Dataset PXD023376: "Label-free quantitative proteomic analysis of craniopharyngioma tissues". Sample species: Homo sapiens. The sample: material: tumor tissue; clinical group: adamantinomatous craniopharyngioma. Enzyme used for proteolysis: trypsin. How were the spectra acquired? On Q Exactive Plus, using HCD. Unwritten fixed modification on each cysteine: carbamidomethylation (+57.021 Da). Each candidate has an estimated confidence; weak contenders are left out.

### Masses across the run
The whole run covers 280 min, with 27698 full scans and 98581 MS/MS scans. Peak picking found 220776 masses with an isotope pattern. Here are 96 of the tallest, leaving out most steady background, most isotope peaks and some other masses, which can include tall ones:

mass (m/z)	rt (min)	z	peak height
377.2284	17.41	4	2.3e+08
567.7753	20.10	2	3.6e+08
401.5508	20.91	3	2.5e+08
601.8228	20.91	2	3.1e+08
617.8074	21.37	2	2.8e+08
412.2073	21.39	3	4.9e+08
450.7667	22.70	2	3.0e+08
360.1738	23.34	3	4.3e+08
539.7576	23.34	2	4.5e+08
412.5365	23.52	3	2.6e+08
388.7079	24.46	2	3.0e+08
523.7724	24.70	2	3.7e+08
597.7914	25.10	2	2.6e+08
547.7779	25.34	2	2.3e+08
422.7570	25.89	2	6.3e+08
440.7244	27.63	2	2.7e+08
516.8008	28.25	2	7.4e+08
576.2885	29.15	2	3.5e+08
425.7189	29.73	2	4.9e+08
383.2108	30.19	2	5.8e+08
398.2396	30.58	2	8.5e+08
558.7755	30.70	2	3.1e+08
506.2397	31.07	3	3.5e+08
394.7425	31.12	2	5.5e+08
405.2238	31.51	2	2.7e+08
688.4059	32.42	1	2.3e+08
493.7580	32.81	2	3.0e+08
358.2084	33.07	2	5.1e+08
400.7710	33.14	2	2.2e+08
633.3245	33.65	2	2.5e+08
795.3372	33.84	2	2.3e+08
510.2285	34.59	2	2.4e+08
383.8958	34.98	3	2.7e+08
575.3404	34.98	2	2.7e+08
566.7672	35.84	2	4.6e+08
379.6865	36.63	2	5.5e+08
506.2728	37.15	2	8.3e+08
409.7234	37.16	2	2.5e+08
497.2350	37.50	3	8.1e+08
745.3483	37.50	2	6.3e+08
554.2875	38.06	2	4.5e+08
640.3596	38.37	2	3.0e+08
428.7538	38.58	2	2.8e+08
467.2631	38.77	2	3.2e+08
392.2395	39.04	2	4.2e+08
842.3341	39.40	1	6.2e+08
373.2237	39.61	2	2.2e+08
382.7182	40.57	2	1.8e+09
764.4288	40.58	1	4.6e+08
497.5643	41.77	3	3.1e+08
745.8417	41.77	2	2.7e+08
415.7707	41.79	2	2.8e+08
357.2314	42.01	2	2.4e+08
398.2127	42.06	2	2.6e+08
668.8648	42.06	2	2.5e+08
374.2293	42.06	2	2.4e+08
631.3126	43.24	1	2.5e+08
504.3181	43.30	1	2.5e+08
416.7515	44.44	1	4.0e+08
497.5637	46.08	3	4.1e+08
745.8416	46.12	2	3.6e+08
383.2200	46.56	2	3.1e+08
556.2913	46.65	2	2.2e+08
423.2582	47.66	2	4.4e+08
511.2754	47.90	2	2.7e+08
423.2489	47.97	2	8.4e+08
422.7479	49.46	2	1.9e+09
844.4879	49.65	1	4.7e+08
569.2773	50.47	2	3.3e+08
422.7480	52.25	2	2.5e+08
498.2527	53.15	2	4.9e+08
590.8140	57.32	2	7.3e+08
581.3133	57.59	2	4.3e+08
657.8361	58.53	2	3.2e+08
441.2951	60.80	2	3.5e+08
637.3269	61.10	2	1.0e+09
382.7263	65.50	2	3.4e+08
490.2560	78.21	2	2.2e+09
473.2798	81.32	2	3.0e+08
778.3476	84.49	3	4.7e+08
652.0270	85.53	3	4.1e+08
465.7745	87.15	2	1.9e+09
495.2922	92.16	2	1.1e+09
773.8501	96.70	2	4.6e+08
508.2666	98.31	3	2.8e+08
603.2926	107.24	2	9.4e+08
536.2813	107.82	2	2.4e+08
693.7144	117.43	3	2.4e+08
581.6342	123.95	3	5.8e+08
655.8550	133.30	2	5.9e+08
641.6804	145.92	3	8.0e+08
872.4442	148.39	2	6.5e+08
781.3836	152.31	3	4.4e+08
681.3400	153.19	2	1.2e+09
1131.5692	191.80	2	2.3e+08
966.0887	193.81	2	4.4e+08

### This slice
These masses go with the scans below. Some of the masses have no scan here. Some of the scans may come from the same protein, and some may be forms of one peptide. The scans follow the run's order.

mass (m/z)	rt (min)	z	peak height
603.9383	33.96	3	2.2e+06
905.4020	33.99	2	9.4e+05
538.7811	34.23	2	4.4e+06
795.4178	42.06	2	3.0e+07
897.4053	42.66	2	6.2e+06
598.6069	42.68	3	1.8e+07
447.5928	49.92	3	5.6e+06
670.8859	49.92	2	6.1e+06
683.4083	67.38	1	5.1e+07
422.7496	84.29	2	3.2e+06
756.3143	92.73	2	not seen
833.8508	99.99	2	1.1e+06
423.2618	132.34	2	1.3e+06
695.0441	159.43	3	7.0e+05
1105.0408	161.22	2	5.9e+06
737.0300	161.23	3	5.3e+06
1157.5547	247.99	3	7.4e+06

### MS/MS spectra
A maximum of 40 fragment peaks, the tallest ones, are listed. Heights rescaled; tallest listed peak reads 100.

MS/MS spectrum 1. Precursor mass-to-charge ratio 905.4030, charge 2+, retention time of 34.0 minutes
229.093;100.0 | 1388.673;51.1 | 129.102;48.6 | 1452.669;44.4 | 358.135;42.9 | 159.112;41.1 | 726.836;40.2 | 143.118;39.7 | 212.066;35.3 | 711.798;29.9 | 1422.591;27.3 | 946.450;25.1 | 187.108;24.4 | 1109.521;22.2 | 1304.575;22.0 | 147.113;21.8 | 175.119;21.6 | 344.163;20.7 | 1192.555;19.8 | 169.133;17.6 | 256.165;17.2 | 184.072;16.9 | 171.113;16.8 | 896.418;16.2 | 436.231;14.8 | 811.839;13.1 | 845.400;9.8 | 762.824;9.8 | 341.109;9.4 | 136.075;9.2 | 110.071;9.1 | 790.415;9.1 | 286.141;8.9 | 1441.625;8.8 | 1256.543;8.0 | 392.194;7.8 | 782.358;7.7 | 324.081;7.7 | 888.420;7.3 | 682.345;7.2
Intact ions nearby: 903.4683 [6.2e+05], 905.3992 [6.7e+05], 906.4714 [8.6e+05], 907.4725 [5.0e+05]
Annotation:
229.093: b2+
1388.673: y11-CH4SO+
129.102: y1-H2O+
1452.669: y11+
358.135: b3+
726.836: y11++
212.066: b2-NH3+
946.450: y7+
1109.521: y8+
147.113: y1+
344.163: internal PVM[Oxidation]
1192.555: y9-CH4SO+
845.400: y6+
341.109: b3-NH3+
136.075: Y immonium
1256.543: y9+
782.358: y12-H2O++
682.345: y5+
Proposed peptides:
1) NNEPVM[Oxidation]YTYDEYKK (firm)
Protein: Collagen alpha-1(VIII) chain (COL8A1, P27658)

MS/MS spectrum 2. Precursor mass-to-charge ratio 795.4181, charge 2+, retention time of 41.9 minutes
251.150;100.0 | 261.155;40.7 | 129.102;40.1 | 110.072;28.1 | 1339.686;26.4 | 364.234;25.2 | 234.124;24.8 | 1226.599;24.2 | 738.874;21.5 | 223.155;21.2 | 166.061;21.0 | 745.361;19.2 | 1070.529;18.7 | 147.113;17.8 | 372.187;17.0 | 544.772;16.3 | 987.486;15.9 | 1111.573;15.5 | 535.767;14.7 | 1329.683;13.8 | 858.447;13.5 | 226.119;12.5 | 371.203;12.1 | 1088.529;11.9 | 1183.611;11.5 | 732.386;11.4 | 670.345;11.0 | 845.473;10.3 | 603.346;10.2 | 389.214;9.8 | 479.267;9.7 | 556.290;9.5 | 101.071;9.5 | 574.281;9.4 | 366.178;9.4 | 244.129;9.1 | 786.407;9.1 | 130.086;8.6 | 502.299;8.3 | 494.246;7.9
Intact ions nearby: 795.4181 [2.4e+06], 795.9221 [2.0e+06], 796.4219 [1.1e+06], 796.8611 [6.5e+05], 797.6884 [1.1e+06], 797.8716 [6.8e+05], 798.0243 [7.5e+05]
Annotation:
251.150: b2+
261.155: y2+
129.102: y1-H2O+
110.072: H immonium
1339.686: y11+
364.234: b3+
1226.599: y10+
738.874: y12++
223.155: a2+
745.361: b6+
1070.529: b9-H2O+
147.113: y1+
372.187: y3-NH3+
544.772: b9++
987.486: b8+
1111.573: y9+
535.767: b9-H2O++
1329.683: b11+
858.447: b7+
371.203: y3-H2O+
1088.529: b9+
1183.611: b10-H2O+
732.386: y6+
670.345: y11++
845.473: y7+
603.346: y5+
389.214: y3+
556.290: y9++
101.071: Q immonium
366.178: internal HID
244.129: y2-NH3+
786.407: precursor-H2O++
130.086: y1-NH3+
502.299: y4+
494.246: b8++
Proposed peptides:
1) LHIDHEIETLQNK (firm)
Protein: Extracellular sulfatase Sulf-2 (SULF2, Q8IWU5)

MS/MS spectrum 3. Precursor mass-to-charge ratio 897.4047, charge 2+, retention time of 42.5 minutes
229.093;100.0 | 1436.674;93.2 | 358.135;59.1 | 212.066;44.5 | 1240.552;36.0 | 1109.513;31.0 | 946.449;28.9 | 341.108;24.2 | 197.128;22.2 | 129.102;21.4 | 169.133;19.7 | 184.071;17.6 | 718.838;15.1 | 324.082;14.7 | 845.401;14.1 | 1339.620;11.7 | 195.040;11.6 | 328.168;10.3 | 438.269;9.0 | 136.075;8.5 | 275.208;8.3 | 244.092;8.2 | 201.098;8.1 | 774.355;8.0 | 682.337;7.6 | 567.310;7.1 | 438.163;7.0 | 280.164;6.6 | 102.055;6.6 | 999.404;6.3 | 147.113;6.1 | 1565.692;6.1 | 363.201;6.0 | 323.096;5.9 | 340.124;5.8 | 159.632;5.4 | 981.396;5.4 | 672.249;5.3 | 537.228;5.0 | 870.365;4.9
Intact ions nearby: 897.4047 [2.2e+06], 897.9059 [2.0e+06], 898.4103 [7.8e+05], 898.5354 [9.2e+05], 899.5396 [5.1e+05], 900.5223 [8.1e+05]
Compared with scan 1, this peptide measures about 16.00 Da lighter. The peaks in common include scan 1's b2+, b3+, y1+, y5+, y6+, y7+ and y8+. Moved by the same mass, divided by the ion's charge: that scan's y9+ to 1240.552, y11+ to 1436.674, y11++ to 718.838.
Annotation:
229.093: b2+
1436.674: y11+
358.135: b3+
212.066: b2-NH3+
1240.552: y9+
1109.513: y8+
946.449: y7+
341.108: b3-NH3+
197.128: internal PV
129.102: y1-H2O+
169.133: internal PV-CO
718.838: y11++
845.401: y6+
1339.620: y10+
328.168: internal PVM
438.269: y3+
136.075: Y immonium
275.208: y2+
244.092: internal NE
201.098: a2+
774.355: y12-H2O++
682.337: y5+
567.310: y4+
438.163: b4-NH3+
102.055: E immonium
147.113: y1+
340.124: b3-H2O+
537.228: b5-NH3+
Proposed peptides:
1) NNEPVMYTYDEYKK (firm)
Protein: Collagen alpha-1(VIII) chain (COL8A1, P27658)

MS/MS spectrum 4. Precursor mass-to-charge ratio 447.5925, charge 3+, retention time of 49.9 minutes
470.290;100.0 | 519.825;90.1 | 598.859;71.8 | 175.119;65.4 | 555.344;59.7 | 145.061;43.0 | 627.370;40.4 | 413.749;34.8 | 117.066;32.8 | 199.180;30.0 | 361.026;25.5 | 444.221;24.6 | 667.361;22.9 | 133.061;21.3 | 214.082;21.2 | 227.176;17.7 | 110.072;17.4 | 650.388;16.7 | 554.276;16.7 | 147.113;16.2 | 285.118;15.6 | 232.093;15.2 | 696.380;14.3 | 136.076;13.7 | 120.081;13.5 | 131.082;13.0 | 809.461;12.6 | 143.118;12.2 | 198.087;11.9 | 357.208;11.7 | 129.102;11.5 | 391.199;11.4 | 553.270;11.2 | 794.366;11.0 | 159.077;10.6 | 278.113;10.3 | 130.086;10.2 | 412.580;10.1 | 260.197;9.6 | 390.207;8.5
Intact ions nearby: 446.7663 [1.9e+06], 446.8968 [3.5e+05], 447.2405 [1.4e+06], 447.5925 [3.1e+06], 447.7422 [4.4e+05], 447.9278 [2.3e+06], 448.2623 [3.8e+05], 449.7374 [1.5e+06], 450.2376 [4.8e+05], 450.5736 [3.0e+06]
Annotation:
470.290: y8++
519.825: y9++
598.859: y11++
175.119: y1+
555.344: y10++
145.061: b2+
627.370: y12++
413.749: y7++
117.066: a2+
199.180: internal LL-CO
444.221: y4+
214.082: b3-H2O+
227.176: internal LL
285.118: b4-H2O+
232.093: b3+
696.380: y6-NH3+
131.082: internal SA-CO
809.461: y7-NH3+
357.208: y6++
159.077: internal SA
Proposed peptides:
1) SGSAVLLLRPGDR (firm)
Protein: Collagen alpha-1(VIII) chain (COL8A1, P27658)

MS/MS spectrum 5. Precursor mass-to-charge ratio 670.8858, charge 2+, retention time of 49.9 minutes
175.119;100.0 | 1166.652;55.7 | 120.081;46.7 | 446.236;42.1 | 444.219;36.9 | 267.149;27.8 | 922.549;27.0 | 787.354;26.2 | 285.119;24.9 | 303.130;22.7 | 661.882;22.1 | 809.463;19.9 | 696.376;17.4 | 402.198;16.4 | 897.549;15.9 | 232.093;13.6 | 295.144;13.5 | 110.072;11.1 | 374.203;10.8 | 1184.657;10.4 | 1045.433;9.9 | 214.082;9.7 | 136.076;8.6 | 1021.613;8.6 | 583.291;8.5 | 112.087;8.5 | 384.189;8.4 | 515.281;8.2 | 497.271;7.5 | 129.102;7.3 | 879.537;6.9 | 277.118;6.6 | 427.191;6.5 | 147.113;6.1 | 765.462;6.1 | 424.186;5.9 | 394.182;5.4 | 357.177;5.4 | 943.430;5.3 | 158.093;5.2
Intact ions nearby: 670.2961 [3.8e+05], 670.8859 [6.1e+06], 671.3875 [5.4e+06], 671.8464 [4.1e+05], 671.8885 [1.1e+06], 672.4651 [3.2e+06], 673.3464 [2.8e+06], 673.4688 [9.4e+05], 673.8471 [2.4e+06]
Same neutral mass as scan 4, in a different charge state and at about the same time. The peaks in common include scan 4's b3+, y1+ and y4+.
Annotation:
175.119: y1+
1166.652: b12+
444.219: y4+
922.549: y8-NH3+
285.119: b4-H2O+
303.130: b4+
661.882: precursor-H2O++
809.463: y7-NH3+
696.376: y6-NH3+
402.198: b5+
897.549: b9+
232.093: b3+
374.203: a5+
214.082: b3-H2O+
1021.613: y9-NH3+
583.291: y5-NH3+
112.087: R-NH3 immonium
384.189: b5-H2O+
515.281: b6+
497.271: b6-H2O+
879.537: b9-H2O+
427.191: y4-NH3+
158.093: y1-NH3+
Proposed peptides:
1) SGSAVLLLRPGDR (firm)
Protein: Collagen alpha-1(VIII) chain (COL8A1, P27658)

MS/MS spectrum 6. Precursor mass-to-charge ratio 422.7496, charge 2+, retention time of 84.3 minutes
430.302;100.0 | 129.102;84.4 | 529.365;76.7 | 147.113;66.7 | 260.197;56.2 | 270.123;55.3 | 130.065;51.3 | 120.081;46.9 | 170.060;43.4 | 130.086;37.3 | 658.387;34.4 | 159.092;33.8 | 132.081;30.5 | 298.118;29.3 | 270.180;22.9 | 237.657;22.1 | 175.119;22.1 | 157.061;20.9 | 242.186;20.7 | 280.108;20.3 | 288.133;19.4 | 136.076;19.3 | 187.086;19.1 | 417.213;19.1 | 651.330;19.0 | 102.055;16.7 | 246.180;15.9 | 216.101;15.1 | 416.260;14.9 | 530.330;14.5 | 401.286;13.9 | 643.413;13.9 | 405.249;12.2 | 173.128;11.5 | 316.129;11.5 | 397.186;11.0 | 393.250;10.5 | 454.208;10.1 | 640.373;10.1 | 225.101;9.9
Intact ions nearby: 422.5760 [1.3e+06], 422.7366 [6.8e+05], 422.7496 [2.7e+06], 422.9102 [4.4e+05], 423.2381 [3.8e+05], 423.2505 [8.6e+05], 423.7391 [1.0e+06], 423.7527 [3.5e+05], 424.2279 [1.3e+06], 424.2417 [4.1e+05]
Annotation:
430.302: y4+
129.102: y1-H2O+
529.365: y5+
147.113: y1+
260.197: y2+
130.086: y1-NH3+
159.092: W immonium
298.118: b2-H2O+
270.180: internal VGL
242.186: y2-H2O+
288.133: a2+
102.055: a1+
316.129: b2+
397.186: b3-H2O+
454.208: b4-H2O+
Proposed peptides:
1) EWVGLLK (firm)
Protein: Extracellular sulfatase Sulf-2 (SULF2, Q8IWU5)

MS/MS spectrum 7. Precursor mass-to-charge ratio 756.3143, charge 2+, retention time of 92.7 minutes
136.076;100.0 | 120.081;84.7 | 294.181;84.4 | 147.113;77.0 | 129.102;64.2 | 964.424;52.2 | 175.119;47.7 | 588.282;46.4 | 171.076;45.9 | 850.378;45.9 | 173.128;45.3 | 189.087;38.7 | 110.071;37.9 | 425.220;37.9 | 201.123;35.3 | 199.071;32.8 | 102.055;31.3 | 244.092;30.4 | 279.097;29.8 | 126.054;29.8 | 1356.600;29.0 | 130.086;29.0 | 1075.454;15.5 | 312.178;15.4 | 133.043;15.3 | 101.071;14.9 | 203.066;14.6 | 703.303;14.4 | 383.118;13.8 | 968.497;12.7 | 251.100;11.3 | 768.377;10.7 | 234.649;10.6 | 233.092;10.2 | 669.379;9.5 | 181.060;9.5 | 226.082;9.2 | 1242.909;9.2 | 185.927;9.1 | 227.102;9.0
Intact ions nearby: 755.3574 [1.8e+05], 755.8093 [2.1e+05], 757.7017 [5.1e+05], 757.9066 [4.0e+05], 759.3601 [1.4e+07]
Annotation: -
Proposed peptides: unknown

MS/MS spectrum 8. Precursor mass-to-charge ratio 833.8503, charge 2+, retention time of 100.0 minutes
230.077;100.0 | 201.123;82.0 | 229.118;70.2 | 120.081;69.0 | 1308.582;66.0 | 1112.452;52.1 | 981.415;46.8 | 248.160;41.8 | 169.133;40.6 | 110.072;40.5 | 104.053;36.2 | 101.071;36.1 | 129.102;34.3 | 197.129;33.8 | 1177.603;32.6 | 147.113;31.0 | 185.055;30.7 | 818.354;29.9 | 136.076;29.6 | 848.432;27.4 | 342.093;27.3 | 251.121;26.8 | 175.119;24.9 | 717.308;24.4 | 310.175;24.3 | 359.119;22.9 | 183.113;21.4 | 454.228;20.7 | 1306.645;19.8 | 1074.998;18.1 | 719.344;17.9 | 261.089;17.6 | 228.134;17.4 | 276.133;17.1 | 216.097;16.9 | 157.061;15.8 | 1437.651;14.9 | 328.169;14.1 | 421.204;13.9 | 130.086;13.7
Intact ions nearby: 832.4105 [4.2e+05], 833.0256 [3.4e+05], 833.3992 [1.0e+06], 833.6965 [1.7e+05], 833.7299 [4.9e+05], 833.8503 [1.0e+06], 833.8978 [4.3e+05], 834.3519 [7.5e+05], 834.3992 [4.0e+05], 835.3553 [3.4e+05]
Annotation:
230.077: b2+
1308.582: y10+
1112.452: y8+
981.415: y7+
169.133: internal PV-CO
104.053: M immonium
129.102: y1-H2O+
197.129: internal PV
147.113: y1+
818.354: y6+
136.076: Y immonium
342.093: b3-NH3+
717.308: y5+
310.175: y2+
359.119: b3+
328.169: internal PVM
421.204: y3-H2O+
130.086: y1-NH3+
Proposed peptides:
1) NN[Deamidated]EPVMYTYDEYK (tentative)
2) N[Deamidated]NEPVMYTYDEYK (speculative)
Too few site-determining ions to place the modification firmly.
Protein: Collagen alpha-1(VIII) chain (COL8A1, P27658)

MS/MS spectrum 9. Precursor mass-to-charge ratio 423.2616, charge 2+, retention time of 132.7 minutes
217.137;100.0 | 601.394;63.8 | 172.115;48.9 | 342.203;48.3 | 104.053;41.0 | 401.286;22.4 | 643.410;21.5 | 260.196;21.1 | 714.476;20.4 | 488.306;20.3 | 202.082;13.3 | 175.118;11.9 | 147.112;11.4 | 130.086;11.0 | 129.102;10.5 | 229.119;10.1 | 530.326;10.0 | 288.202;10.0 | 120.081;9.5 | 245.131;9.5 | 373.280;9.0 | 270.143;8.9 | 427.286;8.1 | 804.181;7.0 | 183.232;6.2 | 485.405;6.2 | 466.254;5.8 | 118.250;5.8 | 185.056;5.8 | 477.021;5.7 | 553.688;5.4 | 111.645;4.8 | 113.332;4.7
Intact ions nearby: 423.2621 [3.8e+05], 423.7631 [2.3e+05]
Annotation:
217.137: a2+
601.394: y5+
342.203: internal ILD
104.053: M immonium
260.196: y2+
714.476: y6+
488.306: y4+
147.112: y1+
130.086: y1-NH3+
129.102: y1-H2O+
229.119: internal LD
245.131: b2+
373.280: y3+
Proposed peptides:
1) MILDLLK (good)
Protein: Programmed cell death protein 4 (PDCD4, Q53EL6) (or a close relative)

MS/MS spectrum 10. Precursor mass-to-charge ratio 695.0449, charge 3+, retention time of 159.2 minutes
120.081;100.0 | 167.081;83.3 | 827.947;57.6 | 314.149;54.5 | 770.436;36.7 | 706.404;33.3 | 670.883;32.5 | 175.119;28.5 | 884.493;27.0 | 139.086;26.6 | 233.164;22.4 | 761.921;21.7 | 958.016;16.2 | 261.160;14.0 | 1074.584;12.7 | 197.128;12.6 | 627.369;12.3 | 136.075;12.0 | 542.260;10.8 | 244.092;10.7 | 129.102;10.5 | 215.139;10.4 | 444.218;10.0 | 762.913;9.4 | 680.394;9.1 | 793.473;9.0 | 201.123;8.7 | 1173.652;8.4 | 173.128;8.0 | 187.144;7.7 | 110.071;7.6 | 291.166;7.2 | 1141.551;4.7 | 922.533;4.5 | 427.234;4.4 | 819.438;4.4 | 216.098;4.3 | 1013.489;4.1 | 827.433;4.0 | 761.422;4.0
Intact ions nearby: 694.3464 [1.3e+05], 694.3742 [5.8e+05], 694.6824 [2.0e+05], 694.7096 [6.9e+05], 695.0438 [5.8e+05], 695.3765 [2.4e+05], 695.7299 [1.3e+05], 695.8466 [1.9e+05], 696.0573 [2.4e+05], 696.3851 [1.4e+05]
Annotation: -
Proposed peptides: no confident match

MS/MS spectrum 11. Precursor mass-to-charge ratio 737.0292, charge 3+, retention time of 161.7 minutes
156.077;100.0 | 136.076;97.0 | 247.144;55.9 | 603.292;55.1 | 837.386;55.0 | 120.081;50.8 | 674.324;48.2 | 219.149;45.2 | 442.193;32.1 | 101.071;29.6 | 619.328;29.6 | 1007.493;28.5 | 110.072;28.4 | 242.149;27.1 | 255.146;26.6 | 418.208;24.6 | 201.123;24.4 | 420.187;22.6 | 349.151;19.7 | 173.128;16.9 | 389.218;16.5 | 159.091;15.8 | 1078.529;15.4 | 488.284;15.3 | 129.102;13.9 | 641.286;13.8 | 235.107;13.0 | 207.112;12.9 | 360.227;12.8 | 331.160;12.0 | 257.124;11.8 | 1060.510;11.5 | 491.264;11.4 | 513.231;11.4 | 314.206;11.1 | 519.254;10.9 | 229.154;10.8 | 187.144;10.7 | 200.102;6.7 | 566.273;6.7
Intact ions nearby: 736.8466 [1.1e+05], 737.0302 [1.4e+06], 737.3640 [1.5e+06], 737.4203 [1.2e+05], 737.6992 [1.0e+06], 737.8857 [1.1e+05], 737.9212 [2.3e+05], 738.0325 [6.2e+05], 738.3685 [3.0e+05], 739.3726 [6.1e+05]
Annotation:
156.077: y1+
136.076: Y immonium
247.144: b2+
603.292: y5+
837.386: y7+
120.081: F immonium
674.324: y6+
219.149: a2+
442.193: internal PSEQ
101.071: Q immonium
619.328: b5+
1007.493: y9+
110.072: H immonium
242.149: internal LQ
255.146: y2+
418.208: y3+
420.187: internal YAGQ
349.151: internal GQY
389.218: internal FLQ
1078.529: y10+
488.284: b4+
235.107: internal YA
207.112: internal YA-CO
360.227: b3+
257.124: internal AGQ
1060.510: b9+
513.231: internal PSEQA
200.102: internal QA
Proposed peptides:
1) VFLQMPSEQAAGLYAGQYVH (firm)
Protein: Collagen alpha-1(VIII) chain (COL8A1, P27658)

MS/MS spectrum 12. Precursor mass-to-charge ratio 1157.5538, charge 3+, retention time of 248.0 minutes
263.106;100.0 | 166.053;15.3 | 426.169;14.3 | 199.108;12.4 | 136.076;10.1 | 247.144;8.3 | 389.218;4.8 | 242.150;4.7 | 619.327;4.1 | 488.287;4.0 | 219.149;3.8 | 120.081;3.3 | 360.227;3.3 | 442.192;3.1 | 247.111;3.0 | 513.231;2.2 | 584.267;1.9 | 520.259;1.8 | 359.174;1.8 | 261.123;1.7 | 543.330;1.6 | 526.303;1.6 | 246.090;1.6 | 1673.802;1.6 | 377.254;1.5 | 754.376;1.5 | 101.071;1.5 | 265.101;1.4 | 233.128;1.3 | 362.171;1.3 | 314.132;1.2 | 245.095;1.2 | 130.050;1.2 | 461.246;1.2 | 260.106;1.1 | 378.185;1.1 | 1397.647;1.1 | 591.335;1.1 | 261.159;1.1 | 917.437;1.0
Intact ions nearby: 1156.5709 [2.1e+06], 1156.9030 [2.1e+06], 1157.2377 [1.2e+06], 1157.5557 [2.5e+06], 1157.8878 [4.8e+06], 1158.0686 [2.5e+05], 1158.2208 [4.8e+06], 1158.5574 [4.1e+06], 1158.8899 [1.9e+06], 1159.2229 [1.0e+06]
Against scan 11, the neutral mass is about 1261.57 Da heavier. Shared peaks include that scan's b2+, b3+, b4+ and b5+.
Annotation:
263.106: y2+
166.053: y1+
426.169: y3+
199.108: y2-CH4SO+
136.076: Y immonium
247.144: b2+
389.218: internal FLQ
242.150: internal LQ
619.327: b5+
488.287: b4+
219.149: a2+
120.081: F immonium
360.227: b3+
442.192: internal PSEQ
513.231: internal PSEQA
584.267: internal PSEQAA
520.259: internal FLQM
261.123: internal YP
101.071: Q immonium
233.128: internal YP-CO
362.171: y3-CH4SO+
314.132: internal PSE
245.095: y2-H2O+
260.106: internal QM
591.335: a5+
261.159: internal FL
Proposed peptides:
1) VFLQMPSEQAAGLYAGQYVHSSFSGYLLYPM[Oxidation] (tentative)
Protein: Collagen alpha-1(VIII) chain (COL8A1, P27658), if the peptide is right

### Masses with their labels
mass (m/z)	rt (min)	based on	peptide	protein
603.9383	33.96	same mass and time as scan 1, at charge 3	NNEPVM[Oxidation]YTYDEYKK	COL8A1
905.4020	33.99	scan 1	NNEPVM[Oxidation]YTYDEYKK	COL8A1
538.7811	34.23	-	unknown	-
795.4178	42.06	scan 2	LHIDHEIETLQNK	SULF2
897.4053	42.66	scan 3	NNEPVMYTYDEYKK	COL8A1
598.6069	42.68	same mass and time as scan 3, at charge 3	NNEPVMYTYDEYKK	COL8A1
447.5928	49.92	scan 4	SGSAVLLLRPGDR	COL8A1
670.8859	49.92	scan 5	SGSAVLLLRPGDR	COL8A1
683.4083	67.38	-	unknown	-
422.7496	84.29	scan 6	EWVGLLK	SULF2
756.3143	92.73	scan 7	unknown	-
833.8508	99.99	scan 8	NN[Deamidated]EPVMYTYDEYK (site uncertain)	COL8A1
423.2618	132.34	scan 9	MILDLLK	PDCD4 (or a close relative)
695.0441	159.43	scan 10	unknown	-
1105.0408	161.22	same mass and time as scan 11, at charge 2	VFLQMPSEQAAGLYAGQYVH	COL8A1
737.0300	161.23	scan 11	VFLQMPSEQAAGLYAGQYVH	COL8A1
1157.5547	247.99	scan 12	VFLQMPSEQAAGLYAGQYVHSSFSGYLLYPM[Oxidation] (uncertain)	COL8A1, if the peptide is right

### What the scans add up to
- Scans 1, 3, 4, 5, 8 and 11: 4 peptides of Collagen alpha-1(VIII) chain (COL8A1, P27658). These scans cover residues 681-694 and 701-733 of its 744 residues. Scan 12 may belong here too.
- Scans 2 and 6: 2 peptides of Extracellular sulfatase Sulf-2 (SULF2, Q8IWU5). These scans cover residues 159-165 and 629-641 of its 870 residues.